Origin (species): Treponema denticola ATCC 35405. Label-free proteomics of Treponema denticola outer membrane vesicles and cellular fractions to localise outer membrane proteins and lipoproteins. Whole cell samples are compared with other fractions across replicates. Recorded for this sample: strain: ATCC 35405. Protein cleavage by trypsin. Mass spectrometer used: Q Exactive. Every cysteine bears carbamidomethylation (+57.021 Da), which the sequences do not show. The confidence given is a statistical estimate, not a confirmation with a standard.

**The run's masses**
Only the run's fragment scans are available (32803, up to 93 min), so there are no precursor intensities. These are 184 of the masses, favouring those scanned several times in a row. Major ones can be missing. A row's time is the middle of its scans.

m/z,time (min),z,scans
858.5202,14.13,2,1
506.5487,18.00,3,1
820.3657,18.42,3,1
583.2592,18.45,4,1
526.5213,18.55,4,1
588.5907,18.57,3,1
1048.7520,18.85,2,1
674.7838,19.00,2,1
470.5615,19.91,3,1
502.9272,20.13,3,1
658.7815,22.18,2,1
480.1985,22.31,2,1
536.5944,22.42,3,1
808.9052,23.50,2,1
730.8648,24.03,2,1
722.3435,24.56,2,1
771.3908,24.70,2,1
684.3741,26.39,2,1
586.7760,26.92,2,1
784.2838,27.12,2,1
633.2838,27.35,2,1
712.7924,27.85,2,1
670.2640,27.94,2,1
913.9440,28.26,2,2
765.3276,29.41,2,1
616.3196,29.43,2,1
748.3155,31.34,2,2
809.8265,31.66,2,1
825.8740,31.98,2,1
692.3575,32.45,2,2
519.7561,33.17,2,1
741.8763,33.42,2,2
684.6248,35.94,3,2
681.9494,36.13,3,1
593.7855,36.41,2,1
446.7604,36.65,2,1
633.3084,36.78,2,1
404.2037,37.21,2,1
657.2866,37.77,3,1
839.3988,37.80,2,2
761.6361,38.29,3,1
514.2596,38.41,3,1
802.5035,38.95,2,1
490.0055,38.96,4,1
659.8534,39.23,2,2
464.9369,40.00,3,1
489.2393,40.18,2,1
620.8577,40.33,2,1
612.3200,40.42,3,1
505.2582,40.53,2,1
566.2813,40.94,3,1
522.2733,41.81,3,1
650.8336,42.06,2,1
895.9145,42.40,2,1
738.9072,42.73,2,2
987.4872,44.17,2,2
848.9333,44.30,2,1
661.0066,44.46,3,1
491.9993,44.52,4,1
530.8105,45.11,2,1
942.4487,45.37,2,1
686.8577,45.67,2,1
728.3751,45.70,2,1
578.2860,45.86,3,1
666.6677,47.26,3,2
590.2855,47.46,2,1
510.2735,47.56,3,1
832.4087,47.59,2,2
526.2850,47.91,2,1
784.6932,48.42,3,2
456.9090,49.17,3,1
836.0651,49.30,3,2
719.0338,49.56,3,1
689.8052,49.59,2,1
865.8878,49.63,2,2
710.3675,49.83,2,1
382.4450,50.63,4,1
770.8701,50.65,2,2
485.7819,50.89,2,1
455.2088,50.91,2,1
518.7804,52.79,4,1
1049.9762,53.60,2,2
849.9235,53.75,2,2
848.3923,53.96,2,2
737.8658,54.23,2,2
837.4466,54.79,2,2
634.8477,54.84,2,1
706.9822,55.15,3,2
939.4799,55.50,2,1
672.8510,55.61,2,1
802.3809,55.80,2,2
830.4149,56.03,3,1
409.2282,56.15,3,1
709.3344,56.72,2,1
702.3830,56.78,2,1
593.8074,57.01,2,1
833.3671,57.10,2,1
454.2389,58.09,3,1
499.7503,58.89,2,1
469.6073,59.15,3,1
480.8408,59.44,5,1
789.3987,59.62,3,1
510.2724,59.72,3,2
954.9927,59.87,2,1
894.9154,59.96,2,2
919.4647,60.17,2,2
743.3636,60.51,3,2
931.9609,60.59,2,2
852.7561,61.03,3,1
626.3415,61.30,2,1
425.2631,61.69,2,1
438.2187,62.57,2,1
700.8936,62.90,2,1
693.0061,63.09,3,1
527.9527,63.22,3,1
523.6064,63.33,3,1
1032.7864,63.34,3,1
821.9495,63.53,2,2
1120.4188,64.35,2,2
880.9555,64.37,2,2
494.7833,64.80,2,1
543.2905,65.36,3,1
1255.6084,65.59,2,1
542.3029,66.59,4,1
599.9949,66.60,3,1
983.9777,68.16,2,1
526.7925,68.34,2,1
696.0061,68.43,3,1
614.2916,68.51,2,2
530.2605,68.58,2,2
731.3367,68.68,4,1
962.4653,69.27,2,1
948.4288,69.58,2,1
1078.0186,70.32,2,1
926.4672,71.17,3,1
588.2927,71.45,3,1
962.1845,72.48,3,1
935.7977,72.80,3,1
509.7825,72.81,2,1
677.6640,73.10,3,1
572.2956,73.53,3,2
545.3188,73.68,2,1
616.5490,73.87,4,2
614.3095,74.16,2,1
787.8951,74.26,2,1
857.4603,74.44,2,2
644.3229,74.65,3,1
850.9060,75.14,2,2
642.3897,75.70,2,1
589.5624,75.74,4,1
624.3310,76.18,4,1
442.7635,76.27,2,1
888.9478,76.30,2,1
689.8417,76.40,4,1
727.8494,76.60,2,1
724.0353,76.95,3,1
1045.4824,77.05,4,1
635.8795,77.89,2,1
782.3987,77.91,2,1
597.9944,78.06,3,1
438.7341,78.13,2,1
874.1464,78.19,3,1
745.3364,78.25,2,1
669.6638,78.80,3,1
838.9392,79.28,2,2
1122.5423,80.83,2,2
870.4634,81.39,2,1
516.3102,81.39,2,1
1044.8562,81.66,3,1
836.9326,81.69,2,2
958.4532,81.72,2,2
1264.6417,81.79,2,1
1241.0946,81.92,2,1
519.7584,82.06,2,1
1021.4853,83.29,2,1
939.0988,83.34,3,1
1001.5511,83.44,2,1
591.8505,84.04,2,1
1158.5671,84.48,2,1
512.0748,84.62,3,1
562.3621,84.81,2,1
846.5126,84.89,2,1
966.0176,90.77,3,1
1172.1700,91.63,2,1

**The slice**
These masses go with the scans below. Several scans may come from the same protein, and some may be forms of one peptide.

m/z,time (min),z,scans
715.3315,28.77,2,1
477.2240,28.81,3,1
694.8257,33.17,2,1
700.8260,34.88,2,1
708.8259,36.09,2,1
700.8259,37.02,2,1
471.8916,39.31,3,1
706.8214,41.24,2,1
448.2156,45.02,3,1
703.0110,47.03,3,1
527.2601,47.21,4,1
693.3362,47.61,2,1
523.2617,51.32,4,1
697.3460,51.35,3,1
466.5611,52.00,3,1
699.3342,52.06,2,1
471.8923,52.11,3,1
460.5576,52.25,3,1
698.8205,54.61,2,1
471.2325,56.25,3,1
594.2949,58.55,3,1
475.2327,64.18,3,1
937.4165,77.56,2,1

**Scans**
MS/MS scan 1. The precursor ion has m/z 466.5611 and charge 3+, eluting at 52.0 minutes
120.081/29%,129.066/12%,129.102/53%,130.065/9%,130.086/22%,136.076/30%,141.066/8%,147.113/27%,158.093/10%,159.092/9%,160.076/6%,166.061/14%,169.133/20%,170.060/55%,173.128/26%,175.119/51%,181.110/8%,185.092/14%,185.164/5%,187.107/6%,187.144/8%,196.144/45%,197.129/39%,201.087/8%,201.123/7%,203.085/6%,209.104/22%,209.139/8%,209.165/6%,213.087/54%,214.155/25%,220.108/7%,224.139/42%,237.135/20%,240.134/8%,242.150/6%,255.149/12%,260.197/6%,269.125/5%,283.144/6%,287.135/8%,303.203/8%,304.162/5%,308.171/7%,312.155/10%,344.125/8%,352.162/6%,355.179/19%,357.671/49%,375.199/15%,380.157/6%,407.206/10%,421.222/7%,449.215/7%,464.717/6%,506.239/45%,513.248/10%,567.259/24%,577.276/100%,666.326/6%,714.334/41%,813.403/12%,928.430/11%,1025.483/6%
Call: QLMPDVHAMAER
Certainty: 99%
Other candidates: none found
Protein: Thioredoxin (trxA, Q73PQ3)
Marked peaks: 158.093 = y1-NH3 | 175.119 = y1 | 181.110 = int. HA-CO | 185.092 = int. PD-CO | 201.087 = int. AE | 203.085 = int. AM | 209.104 = int. HA | 209.139 = int. VH-CO | 213.087 = int. PD | 214.155 = a2 | 224.139 = b2-H2O | 237.135 = int. VH | 242.150 = b2 | 287.135 = y2-NH3 | 304.162 = y2 | 308.171 = int. VHA | 312.155 = int. PDV | 344.125 = int. MPD | 352.162 = int. DVH | 355.179 = b3-H2O | 357.671 = y6++ | 375.199 = y3 | 407.206 = y7++ | 449.215 = int. PDVH | 464.717 = y8++ | 506.239 = y4 | 513.248 = y9++ | 567.259 = b5-H2O | 577.276 = y5 | 666.326 = b6-H2O | 714.334 = y6 | 813.403 = y7 | 928.430 = y8 | 1025.483 = y9

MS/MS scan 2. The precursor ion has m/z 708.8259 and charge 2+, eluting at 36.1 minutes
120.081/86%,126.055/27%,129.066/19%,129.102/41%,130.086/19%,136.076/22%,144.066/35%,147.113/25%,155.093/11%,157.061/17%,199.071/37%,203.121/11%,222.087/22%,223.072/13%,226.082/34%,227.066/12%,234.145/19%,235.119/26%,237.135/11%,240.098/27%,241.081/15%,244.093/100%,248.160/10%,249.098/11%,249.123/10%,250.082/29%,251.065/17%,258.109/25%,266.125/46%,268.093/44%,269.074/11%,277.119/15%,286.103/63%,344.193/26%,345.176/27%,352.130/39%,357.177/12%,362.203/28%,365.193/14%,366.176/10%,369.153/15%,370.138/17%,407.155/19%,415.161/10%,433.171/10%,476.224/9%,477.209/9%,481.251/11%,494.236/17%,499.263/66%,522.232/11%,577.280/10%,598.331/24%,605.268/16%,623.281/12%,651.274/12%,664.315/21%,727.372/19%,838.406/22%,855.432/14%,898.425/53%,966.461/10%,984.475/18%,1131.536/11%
Call: (ac)-ENFEQEVHQSK
Certainty: 70%
Other candidates: none found
Protein: Thioredoxin (trxA, Q73PQ3), if the peptide is right
Marked peaks: 120.081 = immonium F | 129.102 = y1-H2O | 130.086 = y1-NH3 | 144.066 = a1 | 147.113 = y1 | 234.145 = y2 | 237.135 = int. VH | 249.123 = int. FE-CO | 258.109 = a2 | 266.125 = int. HQ | 268.093 = b2-H2O | 269.074 = b2-NH3 | 277.119 = int. FE | 286.103 = b2 | 344.193 = y3-H2O | 345.176 = y3-NH3 | 357.177 = int. QEV | 362.203 = y3 | 365.193 = int. VHQ | 366.176 = int. EVH | 415.161 = b3-H2O | 433.171 = b3 | 481.251 = y4-H2O | 494.236 = int. QEVH | 499.263 = y4 | 598.331 = y5 | 727.372 = y6 | 838.406 = y7-NH3 | 855.432 = y7 | 966.461 = y8-H2O | 984.475 = y8 | 1131.536 = y9

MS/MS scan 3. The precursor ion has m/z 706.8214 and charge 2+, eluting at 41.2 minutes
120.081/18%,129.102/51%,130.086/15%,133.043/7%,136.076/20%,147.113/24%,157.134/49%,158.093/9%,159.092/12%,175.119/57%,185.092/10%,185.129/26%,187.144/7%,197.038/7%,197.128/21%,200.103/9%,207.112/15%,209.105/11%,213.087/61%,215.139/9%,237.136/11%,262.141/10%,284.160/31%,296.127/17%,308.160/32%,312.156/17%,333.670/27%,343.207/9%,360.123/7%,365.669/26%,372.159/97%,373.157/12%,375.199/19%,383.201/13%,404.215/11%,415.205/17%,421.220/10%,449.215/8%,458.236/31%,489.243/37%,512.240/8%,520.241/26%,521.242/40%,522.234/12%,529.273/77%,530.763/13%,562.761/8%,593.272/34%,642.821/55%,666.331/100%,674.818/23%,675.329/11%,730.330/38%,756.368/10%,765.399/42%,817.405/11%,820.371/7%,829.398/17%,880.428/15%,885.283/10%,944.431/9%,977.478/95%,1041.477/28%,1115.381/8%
Call: (pyro)-QLM(ox)PDVHAM(ox)AER
Certainty: 99%
Other candidates: none found
Protein: Thioredoxin (trxA, Q73PQ3)
Marked peaks: 158.093 = y1-NH3 | 175.119 = y1 | 197.128 = a2 | 207.112 = b2-H2O | 308.160 = b3-CH4SO | 312.156 = int. PDV | 333.670 = y6-CH4SO++ | 360.123 = int. M(ox)PD | 365.669 = y6++ | 372.159 = b3 | 375.199 = y3 | 383.201 = y7-CH4SO++ | 415.205 = y7++ | 449.215 = int. PDVH | 458.236 = y4-CH4SO | 489.243 = y9-CH4SO++ | 512.240 = y9-H2O++ | 520.241 = b5-CH4SO | 521.242 = y9++ | 522.234 = y4 | 529.273 = y5-CH4SO | 593.272 = y5 | 666.331 = y6-CH4SO | 674.818 = parent-CH4SO++ | 730.330 = y6 | 756.368 = b7-CH4SO | 765.399 = y7-CH4SO | 820.371 = b7 | 829.398 = y7 | 880.428 = y8-CH4SO | 944.431 = y8 | 977.478 = y9-CH4SO | 1041.477 = y9

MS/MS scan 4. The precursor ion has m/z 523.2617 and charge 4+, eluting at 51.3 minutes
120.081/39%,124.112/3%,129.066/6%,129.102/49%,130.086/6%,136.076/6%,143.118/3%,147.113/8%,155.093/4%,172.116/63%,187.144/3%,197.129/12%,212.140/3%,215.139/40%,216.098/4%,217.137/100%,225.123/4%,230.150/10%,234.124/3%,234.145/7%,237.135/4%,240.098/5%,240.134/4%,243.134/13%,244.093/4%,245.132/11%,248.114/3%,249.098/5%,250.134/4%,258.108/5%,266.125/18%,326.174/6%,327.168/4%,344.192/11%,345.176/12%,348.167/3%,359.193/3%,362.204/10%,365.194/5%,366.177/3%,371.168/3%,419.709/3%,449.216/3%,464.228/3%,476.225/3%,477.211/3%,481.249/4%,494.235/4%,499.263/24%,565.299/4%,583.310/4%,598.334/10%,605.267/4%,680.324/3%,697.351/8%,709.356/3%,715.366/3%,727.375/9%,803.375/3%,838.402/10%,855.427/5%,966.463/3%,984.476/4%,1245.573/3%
Call: MIELTKENFEQEVHQSK
Certainty: 99%
Other candidates: none found
Protein: Thioredoxin (trxA, Q73PQ3)
Marked peaks: 120.081 = immonium F | 129.102 = y1-H2O | 130.086 = y1-NH3 | 147.113 = y1 | 187.144 = int. LT-CO | 197.129 = int. LT-H2O | 212.140 = int. TK-H2O | 215.139 = int. LT | 216.098 = int. QS | 217.137 = a2 | 225.123 = int. IE-H2O | 230.150 = int. TK | 234.145 = y2 | 237.135 = int. VH | 240.098 = int. EQ-H2O | 243.134 = int. IE | 244.093 = int. EN | 245.132 = b2 | 250.134 = y4++ | 258.108 = int. EQ | 266.125 = int. HQ | 344.192 = y3-H2O | 345.176 = y3-NH3 | 348.167 = int. EVH-H2O | 359.193 = int. TKE | 362.204 = y3 | 365.194 = int. VHQ | 366.177 = int. EVH | 419.709 = y7-NH3++ | 481.249 = y4-H2O | 494.235 = int. QEVH | 499.263 = y4 | 598.334 = y5 | 697.351 = parent+++ | 727.375 = y6 | 838.402 = y7-NH3 | 855.427 = y7 | 966.463 = y8-H2O | 984.476 = y8

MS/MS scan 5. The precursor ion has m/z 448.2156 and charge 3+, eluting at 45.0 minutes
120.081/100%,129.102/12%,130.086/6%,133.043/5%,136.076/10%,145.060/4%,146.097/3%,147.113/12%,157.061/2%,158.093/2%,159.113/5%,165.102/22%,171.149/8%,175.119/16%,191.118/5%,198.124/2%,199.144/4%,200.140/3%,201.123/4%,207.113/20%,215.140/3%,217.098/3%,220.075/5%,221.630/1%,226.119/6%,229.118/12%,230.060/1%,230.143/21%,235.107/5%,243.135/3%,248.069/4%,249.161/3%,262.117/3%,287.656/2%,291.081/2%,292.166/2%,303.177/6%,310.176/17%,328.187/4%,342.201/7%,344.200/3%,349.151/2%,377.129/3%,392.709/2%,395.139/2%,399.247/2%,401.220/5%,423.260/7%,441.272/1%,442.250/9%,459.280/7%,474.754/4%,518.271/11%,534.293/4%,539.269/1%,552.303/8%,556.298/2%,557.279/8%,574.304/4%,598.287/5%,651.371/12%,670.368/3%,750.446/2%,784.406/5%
Call: FCSFNIDGARR
Certainty: 99%
Other candidates: none found
Protein: Thioredoxin (trxA, Q73PQ3)
Marked peaks: 120.081 = immonium F | 133.043 = immonium C(cam) | 158.093 = y1-NH3 | 175.119 = y1 | 201.123 = int. ID-CO | 207.113 = int. SF-CO | 217.098 = int. SF-H2O | 220.075 = int. CS-CO | 221.630 = y4-NH3++ | 229.118 = int. ID | 230.060 = int. CS-H2O | 230.143 = y4++ | 235.107 = int. SF | 248.069 = int. CS | 262.117 = int. FN | 287.656 = y5++ | 344.200 = y6++ | 349.151 = int. SFN | 377.129 = b3-H2O | 392.709 = y7-NH3++ | 395.139 = b3 | 401.220 = y7++ | 441.272 = y4-H2O | 442.250 = y4-NH3 | 459.280 = y4 | 474.754 = y8++ | 518.271 = y9++ | 556.298 = y5-H2O | 557.279 = y5-NH3 | 574.304 = y5 | 598.287 = y10++ | 670.368 = y6-NH3 | 784.406 = y7-NH3

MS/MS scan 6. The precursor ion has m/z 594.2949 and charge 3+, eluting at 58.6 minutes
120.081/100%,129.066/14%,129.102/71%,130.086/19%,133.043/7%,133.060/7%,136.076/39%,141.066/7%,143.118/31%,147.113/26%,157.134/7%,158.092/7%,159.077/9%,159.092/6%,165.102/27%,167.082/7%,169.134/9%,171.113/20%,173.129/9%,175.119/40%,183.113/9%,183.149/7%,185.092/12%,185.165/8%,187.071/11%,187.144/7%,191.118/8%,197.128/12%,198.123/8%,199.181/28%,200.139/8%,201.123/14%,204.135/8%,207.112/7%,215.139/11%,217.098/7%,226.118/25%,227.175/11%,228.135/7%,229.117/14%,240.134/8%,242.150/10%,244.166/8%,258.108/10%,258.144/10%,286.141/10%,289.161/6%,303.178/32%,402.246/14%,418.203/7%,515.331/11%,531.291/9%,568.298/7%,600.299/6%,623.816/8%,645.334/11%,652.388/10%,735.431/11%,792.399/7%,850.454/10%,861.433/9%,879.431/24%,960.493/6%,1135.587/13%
Call: HAGKAKFCSFNIDGAR picked at isotope +2
Certainty: 90%
Other candidates: none found
Protein: Thioredoxin (trxA, Q73PQ3)
Marked peaks: 120.081 = immonium F | 133.043 = immonium C(cam) | 158.092 = y1-NH3 | 175.119 = y1 | 286.141 = int. IDG | 303.178 = y3 | 418.203 = y4 | 531.291 = y5 | 645.334 = y6 | 792.399 = y7 | 879.431 = y8

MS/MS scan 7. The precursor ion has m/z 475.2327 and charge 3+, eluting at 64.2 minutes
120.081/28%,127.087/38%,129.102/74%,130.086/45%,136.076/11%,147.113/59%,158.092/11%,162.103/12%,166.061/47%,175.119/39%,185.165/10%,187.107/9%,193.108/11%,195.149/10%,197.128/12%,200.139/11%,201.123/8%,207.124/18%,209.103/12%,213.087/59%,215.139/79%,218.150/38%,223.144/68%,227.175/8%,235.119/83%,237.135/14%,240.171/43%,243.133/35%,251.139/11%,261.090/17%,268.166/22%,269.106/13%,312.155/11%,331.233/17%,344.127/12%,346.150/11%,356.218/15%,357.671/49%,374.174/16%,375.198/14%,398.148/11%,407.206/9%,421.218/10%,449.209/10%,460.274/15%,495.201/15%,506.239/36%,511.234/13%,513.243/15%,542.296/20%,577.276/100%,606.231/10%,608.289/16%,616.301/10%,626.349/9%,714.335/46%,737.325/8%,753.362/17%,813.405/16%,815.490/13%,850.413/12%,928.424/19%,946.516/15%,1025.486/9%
Relative to scan 1, the neutral mass is about 26.01 Da heavier. Shared peaks include scan 1's y5, y6, y6++, y7, y7++, y8, y9 and y9++. Moved by the same mass: that scan's b2 to 268.166.
Call: (+26)-QLMPDVHAMAER
Certainty: 85%
Other candidates: none found
Protein: Thioredoxin (trxA, Q73PQ3)
Marked peaks: 127.087 = a1 | 158.092 = y1-NH3 | 175.119 = y1 | 240.171 = a2 | 251.139 = b2-NH3 | 268.166 = b2 | 312.155 = int. PDV | 344.127 = int. MPD | 357.671 = y6++ | 375.198 = y3 | 407.206 = y7++ | 506.239 = y4 | 513.243 = y9++ | 577.276 = y5 | 714.335 = y6 | 813.405 = y7 | 928.424 = y8 | 1025.486 = y9

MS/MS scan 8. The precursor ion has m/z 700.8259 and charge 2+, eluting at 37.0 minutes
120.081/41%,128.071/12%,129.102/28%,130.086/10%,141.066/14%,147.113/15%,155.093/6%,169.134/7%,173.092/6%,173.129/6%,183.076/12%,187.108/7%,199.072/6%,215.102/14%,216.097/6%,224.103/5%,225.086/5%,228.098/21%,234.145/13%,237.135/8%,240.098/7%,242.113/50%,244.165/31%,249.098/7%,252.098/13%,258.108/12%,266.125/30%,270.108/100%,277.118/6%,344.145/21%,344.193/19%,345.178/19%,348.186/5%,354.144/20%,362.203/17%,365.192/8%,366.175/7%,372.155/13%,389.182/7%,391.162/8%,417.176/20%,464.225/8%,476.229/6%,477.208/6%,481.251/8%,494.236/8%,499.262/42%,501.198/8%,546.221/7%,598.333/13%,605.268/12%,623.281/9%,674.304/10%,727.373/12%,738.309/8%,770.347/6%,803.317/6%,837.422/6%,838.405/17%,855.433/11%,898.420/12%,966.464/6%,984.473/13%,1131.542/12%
Against scan 4, the neutral mass is about 689.38 Da lighter. Shared peaks include that scan's y1, y2, y3, y4, y5, y6, y7 and y8.
Call: (+26)-ENFEQEVHQSK
Certainty: 90%
Other candidates: none found
Protein: Thioredoxin (trxA, Q73PQ3)
Marked peaks: 120.081 = immonium F | 128.071 = a1 | 129.102 = y1-H2O | 130.086 = y1-NH3 | 147.113 = y1 | 216.097 = int. QS | 234.145 = y2 | 237.135 = int. VH | 240.098 = int. EQ-H2O | 242.113 = a2 | 252.098 = b2-H2O | 258.108 = int. EQ | 266.125 = int. HQ | 270.108 = b2 | 277.118 = int. FE | 344.193 = y3-H2O | 345.178 = y3-NH3 | 362.203 = y3 | 365.192 = int. VHQ | 366.175 = int. EVH | 389.182 = a3 | 391.162 = int. NFE | 417.176 = b3 | 481.251 = y4-H2O | 494.236 = int. QEVH | 499.262 = y4 | 546.221 = b4 | 598.333 = y5 | 727.373 = y6 | 803.317 = b6 | 837.422 = y7-H2O | 838.405 = y7-NH3 | 855.433 = y7 | 966.464 = y8-H2O | 984.473 = y8 | 1131.542 = y9

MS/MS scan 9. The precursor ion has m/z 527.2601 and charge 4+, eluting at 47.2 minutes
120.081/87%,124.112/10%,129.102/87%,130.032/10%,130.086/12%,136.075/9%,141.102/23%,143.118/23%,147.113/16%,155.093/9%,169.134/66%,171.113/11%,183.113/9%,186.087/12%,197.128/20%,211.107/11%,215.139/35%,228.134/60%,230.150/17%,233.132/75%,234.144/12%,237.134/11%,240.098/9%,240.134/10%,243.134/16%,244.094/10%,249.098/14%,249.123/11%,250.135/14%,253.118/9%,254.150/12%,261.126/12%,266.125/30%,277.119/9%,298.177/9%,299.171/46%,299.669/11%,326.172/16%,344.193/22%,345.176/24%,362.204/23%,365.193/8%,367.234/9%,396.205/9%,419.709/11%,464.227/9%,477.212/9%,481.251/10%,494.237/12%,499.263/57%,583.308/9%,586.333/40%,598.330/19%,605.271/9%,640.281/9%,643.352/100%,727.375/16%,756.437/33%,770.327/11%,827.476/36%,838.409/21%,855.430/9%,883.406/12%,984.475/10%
Relative to scan 4, the neutral mass is about 15.99 Da heavier. Shared peaks include scan 4's y2, y3, y4, y4++, y5, y6, y7 and y8. Moved by the same mass: that scan's b2 to 261.126.
Call: M(ox)IELTKENFEQEVHQSK
Certainty: 99%
Other candidates: none found
Protein: Thioredoxin (trxA, Q73PQ3)
Marked peaks: 120.081 = immonium F | 129.102 = y1-H2O | 130.086 = y1-NH3 | 147.113 = y1 | 197.128 = b2-CH4SO | 233.132 = a2 | 234.144 = y2 | 250.135 = y4++ | 261.126 = b2 | 299.669 = y5++ | 326.172 = b3-CH4SO | 344.193 = y3-H2O | 345.176 = y3-NH3 | 362.204 = y3 | 365.193 = int. VHQ | 419.709 = y7-NH3++ | 481.251 = y4-H2O | 494.237 = int. QEVH | 499.263 = y4 | 598.330 = y5 | 727.375 = y6 | 838.409 = y7-NH3 | 855.430 = y7 | 984.475 = y8

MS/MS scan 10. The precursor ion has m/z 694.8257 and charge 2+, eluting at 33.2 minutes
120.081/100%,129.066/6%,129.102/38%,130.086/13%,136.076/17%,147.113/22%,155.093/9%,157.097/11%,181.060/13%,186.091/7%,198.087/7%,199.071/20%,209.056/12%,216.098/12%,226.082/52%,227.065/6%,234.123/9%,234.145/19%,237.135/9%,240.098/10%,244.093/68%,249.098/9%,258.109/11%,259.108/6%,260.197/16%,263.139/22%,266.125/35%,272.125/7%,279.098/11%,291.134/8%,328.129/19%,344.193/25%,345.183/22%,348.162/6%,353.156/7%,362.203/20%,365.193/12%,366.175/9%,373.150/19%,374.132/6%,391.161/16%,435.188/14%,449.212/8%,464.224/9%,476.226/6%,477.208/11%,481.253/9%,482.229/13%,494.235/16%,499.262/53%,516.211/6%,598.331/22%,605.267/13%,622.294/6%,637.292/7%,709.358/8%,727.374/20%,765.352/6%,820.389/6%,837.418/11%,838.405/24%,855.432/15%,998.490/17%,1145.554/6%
Against scan 8, the neutral mass is about 12.00 Da lighter. Recurring here: that scan's y1, y2, y3, y4, y5, y6 and y7.
Call: ENFE(me)QEVHQSK
Certainty: 90%
Other candidates: none found
Protein: Thioredoxin (trxA, Q73PQ3)
Marked peaks: 120.081 = immonium F | 129.102 = y1-H2O | 130.086 = y1-NH3 | 147.113 = y1 | 216.098 = a2 | 226.082 = b2-H2O | 227.065 = b2-NH3 | 234.145 = y2 | 237.135 = int. VH | 240.098 = int. QE-H2O | 244.093 = b2 | 258.109 = int. QE | 263.139 = int. FE(me)-CO | 266.125 = int. HQ | 272.125 = int. E(me)Q | 291.134 = int. FE(me) | 344.193 = y3-H2O | 353.156 = int. HQS | 362.203 = y3 | 365.193 = int. VHQ | 366.175 = int. EVH | 373.150 = b3-H2O | 374.132 = b3-NH3 | 391.161 = b3 | 481.253 = y4-H2O | 494.235 = int. QEVH | 499.262 = y4 | 516.211 = b4-H2O | 598.331 = y5 | 709.358 = y6-H2O | 727.374 = y6 | 837.418 = y7-H2O | 838.405 = y7-NH3 | 855.432 = y7 | 998.490 = y8 | 1145.554 = y9

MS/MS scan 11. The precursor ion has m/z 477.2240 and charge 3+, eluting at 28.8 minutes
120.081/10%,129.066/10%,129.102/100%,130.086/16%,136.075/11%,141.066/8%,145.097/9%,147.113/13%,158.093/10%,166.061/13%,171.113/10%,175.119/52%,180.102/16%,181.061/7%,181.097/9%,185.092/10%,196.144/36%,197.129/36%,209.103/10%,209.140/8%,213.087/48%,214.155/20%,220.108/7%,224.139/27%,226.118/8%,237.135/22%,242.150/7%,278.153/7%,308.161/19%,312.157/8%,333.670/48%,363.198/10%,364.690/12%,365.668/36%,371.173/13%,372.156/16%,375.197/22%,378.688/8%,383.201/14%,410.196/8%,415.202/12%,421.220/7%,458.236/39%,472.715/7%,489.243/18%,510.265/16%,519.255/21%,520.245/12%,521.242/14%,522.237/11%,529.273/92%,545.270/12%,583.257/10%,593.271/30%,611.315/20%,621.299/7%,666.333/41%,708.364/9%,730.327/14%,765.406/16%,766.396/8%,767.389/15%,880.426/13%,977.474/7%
Compared with scan 3, this peptide measures about 17.02 Da heavier. Shared peaks include that scan's y1, y3, y4, y5, y6, y6++, y7++ and y9++.
Call: QLM(ox)PDVHAM(ox)AER
Certainty: 99%
Other candidates: none found
Protein: Thioredoxin (trxA, Q73PQ3)
Marked peaks: 158.093 = y1-NH3 | 175.119 = y1 | 214.155 = a2 | 224.139 = b2-H2O | 242.150 = b2 | 312.157 = int. PDV | 333.670 = y6-CH4SO++ | 365.668 = y6++ | 371.173 = b3-H2O | 372.156 = b3-NH3 | 375.197 = y3 | 383.201 = y7-CH4SO++ | 410.196 = b7-H2O++ | 415.202 = y7++ | 458.236 = y4-CH4SO | 472.715 = y8++ | 489.243 = y9-CH4SO++ | 521.242 = y9++ | 522.237 = y4 | 529.273 = y5-CH4SO | 583.257 = b5-H2O | 593.271 = y5 | 666.333 = y6-CH4SO | 730.327 = y6 | 880.426 = y8-CH4SO | 977.474 = y9-CH4SO

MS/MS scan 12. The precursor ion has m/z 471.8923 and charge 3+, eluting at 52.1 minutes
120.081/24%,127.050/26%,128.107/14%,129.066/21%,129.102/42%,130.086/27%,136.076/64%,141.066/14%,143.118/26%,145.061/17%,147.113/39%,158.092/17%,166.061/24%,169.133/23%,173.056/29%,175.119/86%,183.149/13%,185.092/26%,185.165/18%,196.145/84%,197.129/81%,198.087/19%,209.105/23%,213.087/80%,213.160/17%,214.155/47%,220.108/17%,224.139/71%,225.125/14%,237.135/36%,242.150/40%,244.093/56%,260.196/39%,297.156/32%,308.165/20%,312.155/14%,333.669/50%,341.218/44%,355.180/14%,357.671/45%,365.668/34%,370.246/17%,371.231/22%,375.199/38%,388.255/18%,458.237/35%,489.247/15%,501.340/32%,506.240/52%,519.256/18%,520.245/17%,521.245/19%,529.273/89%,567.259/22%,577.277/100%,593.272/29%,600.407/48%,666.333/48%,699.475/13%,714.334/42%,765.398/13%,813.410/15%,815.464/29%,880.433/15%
Compared with scan 11, the neutral mass is about 16.00 Da lighter. The peaks in common include that scan's b2, y1 and y3. Moved by the same mass, divided by the ion's charge: scan 11's y4 to 506.240, y5 to 577.277, y6 to 714.334, y6++ to 357.671.
Call: QLM(ox)PDVHAMAER
Certainty: 90%
Other candidates: none found
Protein: Thioredoxin (trxA, Q73PQ3)
Marked peaks: 158.092 = y1-NH3 | 175.119 = y1 | 214.155 = a2 | 224.139 = b2-H2O | 225.125 = b2-NH3 | 242.150 = b2 | 312.155 = int. PDV | 357.671 = y6++ | 375.199 = y3 | 506.240 = y4 | 577.277 = y5 | 714.334 = y6 | 813.410 = y7
Probably co-isolated: GDAVVLQIK, charge 2, m/z 471.79; its peaks: 147.113 = y1 | 173.056 = b2 | 244.093 = b3 | 260.196 = y2 | 388.255 = y3 | 501.340 = y4 | 600.407 = y5 | 699.475 = y6

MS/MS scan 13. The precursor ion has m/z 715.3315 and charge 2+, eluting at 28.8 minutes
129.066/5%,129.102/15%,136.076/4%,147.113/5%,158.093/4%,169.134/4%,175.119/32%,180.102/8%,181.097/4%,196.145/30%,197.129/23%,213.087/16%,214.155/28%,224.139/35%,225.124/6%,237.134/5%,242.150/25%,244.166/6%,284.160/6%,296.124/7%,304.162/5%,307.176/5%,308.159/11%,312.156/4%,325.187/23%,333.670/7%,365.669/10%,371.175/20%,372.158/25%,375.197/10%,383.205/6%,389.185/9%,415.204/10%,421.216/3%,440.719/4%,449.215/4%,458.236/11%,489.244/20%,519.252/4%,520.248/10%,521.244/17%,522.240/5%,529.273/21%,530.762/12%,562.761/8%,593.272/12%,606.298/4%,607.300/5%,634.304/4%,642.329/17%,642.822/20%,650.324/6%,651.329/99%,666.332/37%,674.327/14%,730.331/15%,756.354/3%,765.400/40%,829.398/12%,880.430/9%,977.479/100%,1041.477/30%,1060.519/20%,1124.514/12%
Same neutral mass as scan 11, in a different charge state and at about the same time. Recurring here: that scan's y1, y3, y4, y5, y6, y6++, y7++ and y9++.
Call: QLM(ox)PDVHAM(ox)AER
Certainty: 99%
Other candidates: none found
Protein: Thioredoxin (trxA, Q73PQ3)
Marked peaks: 158.093 = y1-NH3 | 175.119 = y1 | 214.155 = a2 | 224.139 = b2-H2O | 225.124 = b2-NH3 | 242.150 = b2 | 304.162 = y2 | 312.156 = int. PDV | 325.187 = b3-CH4SO | 333.670 = y6-CH4SO++ | 365.669 = y6++ | 371.175 = b3-H2O | 372.158 = b3-NH3 | 375.197 = y3 | 383.205 = y7-CH4SO++ | 389.185 = b3 | 415.204 = y7++ | 449.215 = int. PDVH | 458.236 = y4-CH4SO | 489.244 = y9-CH4SO++ | 520.248 = int. PDVHA | 521.244 = y9++ | 522.240 = y4 | 529.273 = y5-CH4SO | 593.272 = y5 | 666.332 = y6-CH4SO | 730.331 = y6 | 765.400 = y7-CH4SO | 829.398 = y7 | 880.430 = y8-CH4SO | 977.479 = y9-CH4SO | 1041.477 = y9 | 1124.514 = y10-CH4SO

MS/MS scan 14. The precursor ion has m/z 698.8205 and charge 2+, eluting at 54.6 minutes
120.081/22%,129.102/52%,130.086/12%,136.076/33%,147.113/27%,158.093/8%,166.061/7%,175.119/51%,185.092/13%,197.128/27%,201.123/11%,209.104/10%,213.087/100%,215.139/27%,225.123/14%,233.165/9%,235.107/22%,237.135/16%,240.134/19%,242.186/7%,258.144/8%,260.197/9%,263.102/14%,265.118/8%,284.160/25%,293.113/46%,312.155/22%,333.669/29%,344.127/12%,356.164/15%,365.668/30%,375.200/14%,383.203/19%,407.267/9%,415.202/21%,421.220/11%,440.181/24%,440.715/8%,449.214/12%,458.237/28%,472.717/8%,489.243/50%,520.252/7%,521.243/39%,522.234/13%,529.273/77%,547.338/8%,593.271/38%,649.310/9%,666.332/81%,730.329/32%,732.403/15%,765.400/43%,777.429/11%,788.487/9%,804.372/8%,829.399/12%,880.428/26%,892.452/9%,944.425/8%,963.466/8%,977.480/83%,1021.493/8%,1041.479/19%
Relative to scan 3, the neutral mass is about 16.00 Da lighter. The peaks in common include that scan's y5, y6, y6++, y7, y7++, y8, y9 and y9++. Shifted by that mass: scan 3's b3 to 356.164, b7 to 804.372.
Call: (pyro)-QLMPDVHAM(ox)AER
Certainty: 99%
Other candidates: none found
Protein: Thioredoxin (trxA, Q73PQ3)
Marked peaks: 158.093 = y1-NH3 | 175.119 = y1 | 197.128 = a2 | 225.123 = b2 | 312.155 = int. PDV | 333.669 = y6-CH4SO++ | 344.127 = int. MPD | 356.164 = b3 | 365.668 = y6++ | 375.200 = y3 | 383.203 = y7-CH4SO++ | 415.202 = y7++ | 440.715 = y8-CH4SO++ | 449.214 = int. PDVH | 458.237 = y4-CH4SO | 472.717 = y8++ | 489.243 = y9-CH4SO++ | 520.252 = int. PDVHA | 521.243 = y9++ | 522.234 = y4 | 529.273 = y5-CH4SO | 593.271 = y5 | 666.332 = y6-CH4SO | 730.329 = y6 | 765.400 = y7-CH4SO | 804.372 = b7 | 829.399 = y7 | 880.428 = y8-CH4SO | 944.425 = y8 | 977.480 = y9-CH4SO | 1041.479 = y9

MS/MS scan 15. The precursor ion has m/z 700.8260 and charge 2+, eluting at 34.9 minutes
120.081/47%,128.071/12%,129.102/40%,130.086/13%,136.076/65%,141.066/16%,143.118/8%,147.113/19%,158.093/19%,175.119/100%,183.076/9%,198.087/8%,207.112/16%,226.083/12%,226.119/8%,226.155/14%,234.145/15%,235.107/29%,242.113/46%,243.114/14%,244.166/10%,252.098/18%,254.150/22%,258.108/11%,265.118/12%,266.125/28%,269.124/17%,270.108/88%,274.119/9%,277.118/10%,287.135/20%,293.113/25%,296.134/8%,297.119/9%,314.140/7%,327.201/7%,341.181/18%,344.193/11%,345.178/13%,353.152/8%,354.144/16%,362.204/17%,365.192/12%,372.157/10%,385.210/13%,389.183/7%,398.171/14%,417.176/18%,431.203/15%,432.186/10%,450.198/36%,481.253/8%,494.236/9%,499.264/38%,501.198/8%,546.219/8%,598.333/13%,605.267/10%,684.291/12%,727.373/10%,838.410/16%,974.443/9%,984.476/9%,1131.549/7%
The same precursor as scan 8, but 2 min earlier. Shared peaks include scan 8's y1, y2, y3, y4, y5, y6, y8 and y9.
Call: (+26)-ENFEQEVHQSK
Certainty: 90%
Other candidates: none found
Protein: Thioredoxin (trxA, Q73PQ3)
Marked peaks: 120.081 = immonium F | 128.071 = a1 | 129.102 = y1-H2O | 130.086 = y1-NH3 | 147.113 = y1 | 234.145 = y2 | 242.113 = a2 | 252.098 = b2-H2O | 270.108 = b2 | 344.193 = y3-H2O | 345.178 = y3-NH3 | 362.204 = y3 | 365.192 = int. VHQ | 389.183 = a3 | 417.176 = b3 | 481.253 = y4-H2O | 494.236 = int. QEVH | 499.264 = y4 | 546.219 = b4 | 598.333 = y5 | 727.373 = y6 | 838.410 = y7-NH3 | 984.476 = y8 | 1131.549 = y9

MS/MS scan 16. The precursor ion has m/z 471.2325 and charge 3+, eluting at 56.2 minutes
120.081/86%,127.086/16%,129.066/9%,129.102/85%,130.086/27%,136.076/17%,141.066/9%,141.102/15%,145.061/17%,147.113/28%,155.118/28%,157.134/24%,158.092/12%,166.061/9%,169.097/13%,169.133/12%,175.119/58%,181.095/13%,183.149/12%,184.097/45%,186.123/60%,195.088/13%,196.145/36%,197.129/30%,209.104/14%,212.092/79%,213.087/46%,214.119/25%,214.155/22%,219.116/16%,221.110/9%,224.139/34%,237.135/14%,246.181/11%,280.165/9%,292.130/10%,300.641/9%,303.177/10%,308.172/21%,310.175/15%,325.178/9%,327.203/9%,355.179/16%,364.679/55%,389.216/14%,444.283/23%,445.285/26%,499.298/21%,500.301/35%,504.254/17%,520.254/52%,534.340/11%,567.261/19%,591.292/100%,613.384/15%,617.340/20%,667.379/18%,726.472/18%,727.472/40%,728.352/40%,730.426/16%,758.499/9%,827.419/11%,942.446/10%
Relative to scan 1, this peptide measures about 14.01 Da heavier. The peaks in common include scan 1's y1. Moved by the same mass, divided by the ion's charge: scan 1's y3 to 389.216, y4 to 520.254, y5 to 591.292, y6 to 728.352, y6++ to 364.679.
Call: QLMPDVHAMAE(me)R
Certainty: 90%
Other candidates: none found
Protein: Thioredoxin (trxA, Q73PQ3)
Marked peaks: 158.092 = y1-NH3 | 175.119 = y1 | 214.155 = a2 | 224.139 = b2-H2O | 308.172 = int. VHA | 355.179 = b3-H2O | 364.679 = y6++ | 389.216 = y3 | 520.254 = y4 | 567.261 = b5-H2O | 591.292 = y5 | 728.352 = y6 | 827.419 = y7 | 942.446 = y8

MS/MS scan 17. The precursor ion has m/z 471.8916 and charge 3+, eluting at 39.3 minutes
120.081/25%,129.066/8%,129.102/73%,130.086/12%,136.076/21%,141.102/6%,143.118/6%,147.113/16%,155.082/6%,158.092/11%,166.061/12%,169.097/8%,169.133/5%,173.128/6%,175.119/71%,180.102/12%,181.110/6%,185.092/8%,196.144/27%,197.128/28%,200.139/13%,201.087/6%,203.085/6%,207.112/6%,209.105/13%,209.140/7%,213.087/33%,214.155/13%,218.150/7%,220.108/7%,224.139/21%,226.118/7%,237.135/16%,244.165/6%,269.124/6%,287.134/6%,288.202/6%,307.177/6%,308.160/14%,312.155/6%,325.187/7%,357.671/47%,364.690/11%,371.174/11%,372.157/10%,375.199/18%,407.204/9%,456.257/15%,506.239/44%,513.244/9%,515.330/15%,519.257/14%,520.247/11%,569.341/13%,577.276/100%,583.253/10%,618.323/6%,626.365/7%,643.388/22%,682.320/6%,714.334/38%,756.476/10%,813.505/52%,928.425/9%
The same precursor as scan 12, but 13 min earlier. Shared peaks include scan 12's y1, y3, y4, y5, y6 and y6++.
Call: QLM(ox)PDVHAMAER
Certainty: 99%
Other candidates: none found
Protein: Thioredoxin (trxA, Q73PQ3)
Marked peaks: 158.092 = y1-NH3 | 175.119 = y1 | 185.092 = int. PD-CO | 201.087 = int. AE | 203.085 = int. AM | 209.105 = int. HA | 209.140 = int. VH-CO | 213.087 = int. PD | 214.155 = a2 | 224.139 = b2-H2O | 237.135 = int. VH | 287.134 = y2-NH3 | 312.155 = int. PDV | 325.187 = b3-CH4SO | 357.671 = y6++ | 371.174 = b3-H2O | 372.157 = b3-NH3 | 375.199 = y3 | 407.204 = y7++ | 506.239 = y4 | 513.244 = y9++ | 520.247 = int. PDVHA | 577.276 = y5 | 583.253 = b5-H2O | 682.320 = b6-H2O | 714.334 = y6 | 928.425 = y8

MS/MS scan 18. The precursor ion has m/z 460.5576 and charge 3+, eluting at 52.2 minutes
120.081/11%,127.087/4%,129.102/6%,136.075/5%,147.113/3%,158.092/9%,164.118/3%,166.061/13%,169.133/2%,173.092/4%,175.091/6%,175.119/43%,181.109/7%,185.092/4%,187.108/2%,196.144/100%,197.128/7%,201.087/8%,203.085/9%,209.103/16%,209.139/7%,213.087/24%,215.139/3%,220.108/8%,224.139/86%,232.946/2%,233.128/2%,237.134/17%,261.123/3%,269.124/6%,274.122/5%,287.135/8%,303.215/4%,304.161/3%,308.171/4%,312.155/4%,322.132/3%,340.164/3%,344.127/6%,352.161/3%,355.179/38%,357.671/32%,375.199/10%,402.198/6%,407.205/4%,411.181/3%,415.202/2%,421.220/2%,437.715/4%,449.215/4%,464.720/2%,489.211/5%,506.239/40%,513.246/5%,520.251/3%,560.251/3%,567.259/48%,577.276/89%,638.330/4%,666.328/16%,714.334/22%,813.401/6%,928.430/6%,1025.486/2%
Call: no peptide assigned

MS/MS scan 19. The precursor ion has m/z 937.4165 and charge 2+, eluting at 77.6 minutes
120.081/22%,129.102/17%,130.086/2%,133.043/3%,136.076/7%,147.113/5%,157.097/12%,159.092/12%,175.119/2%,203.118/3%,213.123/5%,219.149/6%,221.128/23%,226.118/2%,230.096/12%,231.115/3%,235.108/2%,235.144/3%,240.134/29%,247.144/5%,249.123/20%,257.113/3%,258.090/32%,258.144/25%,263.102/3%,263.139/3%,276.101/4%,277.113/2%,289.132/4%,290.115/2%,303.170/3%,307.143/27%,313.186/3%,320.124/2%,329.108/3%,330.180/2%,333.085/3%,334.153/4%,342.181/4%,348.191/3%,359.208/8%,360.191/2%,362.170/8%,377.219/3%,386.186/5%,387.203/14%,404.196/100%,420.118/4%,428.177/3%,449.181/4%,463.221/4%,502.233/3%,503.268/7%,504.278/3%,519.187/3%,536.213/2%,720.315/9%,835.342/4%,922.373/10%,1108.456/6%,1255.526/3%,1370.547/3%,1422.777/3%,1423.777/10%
Call: GVTFVDFWSDGCVPCK
Certainty: 99%
Other candidates: none found
Protein: Thioredoxin (trxA, Q73PQ3)
Marked peaks: 120.081 = immonium F | 129.102 = a2 | 130.086 = y1-NH3 | 133.043 = immonium C(cam) | 147.113 = y1 | 157.097 = b2 | 159.092 = immonium W | 219.149 = int. FV-CO | 221.128 = int. TF-CO | 230.096 = int. PC-CO | 231.115 = int. TF-H2O | 235.108 = int. DF-CO | 240.134 = b3-H2O | 247.144 = int. FV | 249.123 = int. TF | 258.090 = int. PC | 258.144 = b3 | 263.102 = int. DF | 289.132 = y2-H2O | 290.115 = y2-NH3 | 307.143 = y2 | 330.180 = int. VTF-H2O | 333.085 = int. DGC | 334.153 = int. FW | 348.191 = int. VTF | 362.170 = int. FVD | 386.186 = y3-H2O | 387.203 = b4-H2O | 404.196 = y3 | 420.118 = int. SDGC | 449.181 = int. DFW | 463.221 = int. TFVD | 503.268 = y4 | 504.278 = b5 | 536.213 = int. DFWS | 720.315 = y6 | 835.342 = y7 | 922.373 = y8 | 1108.456 = y9 | 1255.526 = y10 | 1370.547 = y11

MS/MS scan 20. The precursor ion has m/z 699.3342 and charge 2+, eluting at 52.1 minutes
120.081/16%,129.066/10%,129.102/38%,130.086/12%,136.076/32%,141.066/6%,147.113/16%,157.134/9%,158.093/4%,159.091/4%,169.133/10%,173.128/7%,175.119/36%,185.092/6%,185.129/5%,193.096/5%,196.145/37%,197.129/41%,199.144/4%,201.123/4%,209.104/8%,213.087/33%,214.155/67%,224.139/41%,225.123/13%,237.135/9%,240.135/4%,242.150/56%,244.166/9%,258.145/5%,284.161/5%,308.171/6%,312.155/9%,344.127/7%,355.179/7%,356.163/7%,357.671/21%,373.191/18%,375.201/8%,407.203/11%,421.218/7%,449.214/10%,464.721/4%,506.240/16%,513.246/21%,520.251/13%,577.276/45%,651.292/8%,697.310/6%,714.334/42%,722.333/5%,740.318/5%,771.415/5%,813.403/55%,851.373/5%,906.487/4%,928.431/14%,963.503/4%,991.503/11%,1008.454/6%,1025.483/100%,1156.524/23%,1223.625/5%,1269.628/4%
The same neutral mass as scan 1, at another charge and at about the same time. The peaks in common include that scan's y6, y6++, y7, y7++, y8, y8++, y9 and y9++.
Call: QLMPDVHAMAER
Certainty: 99%
Other candidates: none found
Protein: Thioredoxin (trxA, Q73PQ3)
Marked peaks: 158.093 = y1-NH3 | 175.119 = y1 | 185.092 = int. PD-CO | 209.104 = int. HA | 213.087 = int. PD | 214.155 = a2 | 224.139 = b2-H2O | 225.123 = b2-NH3 | 237.135 = int. VH | 242.150 = b2 | 308.171 = int. VHA | 312.155 = int. PDV | 344.127 = int. MPD | 355.179 = b3-H2O | 356.163 = b3-NH3 | 357.671 = y6++ | 373.191 = b3 | 375.201 = y3 | 407.203 = y7++ | 449.214 = int. PDVH | 464.721 = y8++ | 506.240 = y4 | 513.246 = y9++ | 520.251 = int. PDVHA | 577.276 = y5 | 651.292 = int. PDVHAM | 697.310 = y6-NH3 | 714.334 = y6 | 813.403 = y7 | 928.431 = y8 | 1008.454 = y9-NH3 | 1025.483 = y9 | 1156.524 = y10

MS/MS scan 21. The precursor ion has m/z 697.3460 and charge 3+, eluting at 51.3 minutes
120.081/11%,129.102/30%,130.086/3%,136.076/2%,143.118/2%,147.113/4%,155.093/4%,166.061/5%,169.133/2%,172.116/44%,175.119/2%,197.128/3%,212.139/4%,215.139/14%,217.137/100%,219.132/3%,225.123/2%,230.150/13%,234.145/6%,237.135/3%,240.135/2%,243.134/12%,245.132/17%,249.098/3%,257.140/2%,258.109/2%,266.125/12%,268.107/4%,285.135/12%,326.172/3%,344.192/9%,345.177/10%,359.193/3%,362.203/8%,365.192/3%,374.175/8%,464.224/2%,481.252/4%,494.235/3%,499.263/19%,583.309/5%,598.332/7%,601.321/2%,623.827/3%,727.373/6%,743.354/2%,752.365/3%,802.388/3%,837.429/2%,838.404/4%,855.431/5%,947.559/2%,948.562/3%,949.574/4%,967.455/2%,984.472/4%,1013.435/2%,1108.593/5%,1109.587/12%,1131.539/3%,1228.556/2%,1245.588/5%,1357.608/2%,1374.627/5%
The same neutral mass as scan 4, in a different charge state and at about the same time. Recurring here: that scan's y1, y2, y3, y4, y5, y6, y7 and y8.
Call: MIELTKENFEQEVHQSK
Certainty: 99%
Other candidates: none found
Protein: Thioredoxin (trxA, Q73PQ3)
Marked peaks: 120.081 = immonium F | 129.102 = y1-H2O | 130.086 = y1-NH3 | 147.113 = y1 | 197.128 = int. LT-H2O | 212.139 = int. TK-H2O | 215.139 = int. LT | 217.137 = a2 | 225.123 = int. IE-H2O | 230.150 = int. TK | 234.145 = y2 | 237.135 = int. VH | 243.134 = int. IE | 245.132 = b2 | 258.109 = int. EQ | 266.125 = int. HQ | 344.192 = y3-H2O | 345.177 = y3-NH3 | 359.193 = int. TKE | 362.203 = y3 | 365.192 = int. VHQ | 374.175 = b3 | 481.252 = y4-H2O | 494.235 = int. QEVH | 499.263 = y4 | 598.332 = y5 | 727.373 = y6 | 743.354 = y12-NH3++ | 802.388 = y13++ | 838.404 = y7-NH3 | 855.431 = y7 | 967.455 = y8-NH3 | 984.472 = y8 | 1131.539 = y9 | 1228.556 = y10-NH3 | 1245.588 = y10 | 1357.608 = y11-NH3 | 1374.627 = y11

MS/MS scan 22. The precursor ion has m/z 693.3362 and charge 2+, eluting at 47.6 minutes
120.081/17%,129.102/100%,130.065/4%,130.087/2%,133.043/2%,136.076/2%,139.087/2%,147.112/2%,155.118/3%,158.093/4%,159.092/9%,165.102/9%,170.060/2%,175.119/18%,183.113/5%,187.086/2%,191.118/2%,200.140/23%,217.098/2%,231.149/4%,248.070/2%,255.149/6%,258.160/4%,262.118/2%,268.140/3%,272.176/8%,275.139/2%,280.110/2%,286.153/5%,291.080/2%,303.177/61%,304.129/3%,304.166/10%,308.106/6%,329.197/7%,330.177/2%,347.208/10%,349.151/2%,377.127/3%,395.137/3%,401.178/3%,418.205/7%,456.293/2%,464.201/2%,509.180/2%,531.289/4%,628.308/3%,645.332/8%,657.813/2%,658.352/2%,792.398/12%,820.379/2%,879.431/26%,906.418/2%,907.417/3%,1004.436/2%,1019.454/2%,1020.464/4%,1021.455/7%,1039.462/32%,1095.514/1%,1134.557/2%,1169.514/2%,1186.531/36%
Call: AKFCSFNIDGAR
Certainty: 99%
Other candidates: none found
Protein: Thioredoxin (trxA, Q73PQ3)
Marked peaks: 120.081 = immonium F | 133.043 = immonium C(cam) | 158.093 = y1-NH3 | 175.119 = y1 | 183.113 = b2-NH3 | 200.140 = b2 | 248.070 = int. CS | 262.118 = int. FN | 280.110 = int. FC-CO | 286.153 = y3-NH3 | 303.177 = y3 | 308.106 = int. FC | 329.197 = b3-H2O | 330.177 = b3-NH3 | 347.208 = b3 | 349.151 = int. SFN | 377.127 = int. FCS-H2O | 395.137 = int. FCS | 401.178 = y4-NH3 | 418.205 = y4 | 509.180 = int. CSFN | 531.289 = y5 | 628.308 = y6-NH3 | 645.332 = y6 | 657.813 = y11++ | 792.398 = y7 | 879.431 = y8 | 1021.455 = y9-H2O | 1039.462 = y9 | 1169.514 = y10-NH3 | 1186.531 = y10

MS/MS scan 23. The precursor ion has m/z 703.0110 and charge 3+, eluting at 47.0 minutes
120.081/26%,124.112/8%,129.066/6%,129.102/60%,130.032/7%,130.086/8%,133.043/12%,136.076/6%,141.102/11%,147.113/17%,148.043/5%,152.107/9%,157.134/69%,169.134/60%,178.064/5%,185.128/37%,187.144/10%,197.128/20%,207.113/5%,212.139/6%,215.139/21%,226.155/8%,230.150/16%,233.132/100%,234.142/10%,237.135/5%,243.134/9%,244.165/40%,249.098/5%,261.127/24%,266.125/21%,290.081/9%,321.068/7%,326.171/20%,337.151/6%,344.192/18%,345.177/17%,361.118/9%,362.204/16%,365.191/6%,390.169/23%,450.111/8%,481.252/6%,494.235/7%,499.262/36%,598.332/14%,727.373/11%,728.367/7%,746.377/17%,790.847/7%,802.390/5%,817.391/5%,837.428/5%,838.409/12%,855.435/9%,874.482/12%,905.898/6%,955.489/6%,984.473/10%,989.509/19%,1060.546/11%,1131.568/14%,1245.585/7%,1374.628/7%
Call: M(ox)IELTKENFEQEVHQSK picked at isotope +1
Certainty: 99%
Other candidates: none found
Protein: Thioredoxin (trxA, Q73PQ3)
Marked peaks: 120.081 = immonium F | 129.102 = y1-H2O | 130.086 = y1-NH3 | 147.113 = y1 | 197.128 = b2-CH4SO | 233.132 = a2 | 234.142 = y2 | 261.127 = b2 | 326.171 = b3-CH4SO | 344.192 = y3-H2O | 345.177 = y3-NH3 | 362.204 = y3 | 365.191 = int. VHQ | 390.169 = b3 | 481.252 = y4-H2O | 494.235 = int. QEVH | 499.262 = y4 | 598.332 = y5 | 727.373 = y6 | 802.390 = y13++ | 837.428 = y7-H2O | 838.409 = y7-NH3 | 855.435 = y7 | 984.473 = y8 | 1245.585 = y10 | 1374.628 = y11

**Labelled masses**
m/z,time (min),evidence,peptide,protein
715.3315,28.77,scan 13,QLM(ox)PDVHAM(ox)AER,trxA
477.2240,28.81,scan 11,QLM(ox)PDVHAM(ox)AER,trxA
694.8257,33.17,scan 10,ENFE(me)QEVHQSK,trxA
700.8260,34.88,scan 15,(+26)-ENFEQEVHQSK,trxA
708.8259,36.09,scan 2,(ac)-ENFEQEVHQSK (uncertain),"trxA, if the peptide is right"
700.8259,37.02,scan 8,(+26)-ENFEQEVHQSK,trxA
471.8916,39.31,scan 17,QLM(ox)PDVHAMAER,trxA
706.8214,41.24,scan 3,(pyro)-QLM(ox)PDVHAM(ox)AER,trxA
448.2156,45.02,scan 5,FCSFNIDGARR,trxA
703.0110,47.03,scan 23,M(ox)IELTKENFEQEVHQSK picked at isotope +1,trxA
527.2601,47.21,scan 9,M(ox)IELTKENFEQEVHQSK,trxA
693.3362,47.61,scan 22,AKFCSFNIDGAR,trxA
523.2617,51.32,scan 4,MIELTKENFEQEVHQSK,trxA
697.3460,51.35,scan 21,MIELTKENFEQEVHQSK,trxA
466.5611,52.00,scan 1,QLMPDVHAMAER,trxA
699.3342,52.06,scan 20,QLMPDVHAMAER,trxA
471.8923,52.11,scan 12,QLM(ox)PDVHAMAER,trxA
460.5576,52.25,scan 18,no label,-
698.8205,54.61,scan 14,(pyro)-QLMPDVHAM(ox)AER,trxA
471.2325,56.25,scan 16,QLMPDVHAMAE(me)R,trxA
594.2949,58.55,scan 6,HAGKAKFCSFNIDGAR picked at isotope +2,trxA
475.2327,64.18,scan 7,(+26)-QLMPDVHAMAER,trxA
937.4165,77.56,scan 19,GVTFVDFWSDGCVPCK,trxA

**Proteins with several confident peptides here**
- Scans 1, 3, 4, 5, 6, 7, 8, 9, 10, 11, 12, 13, 14, 15, 16, 17, 19, 20, 21, 22 and 23: 7 peptides of Thioredoxin (trxA, Q73PQ3). These scans cover residues 1-62 of its 105 residues. Scan 2 may belong here too.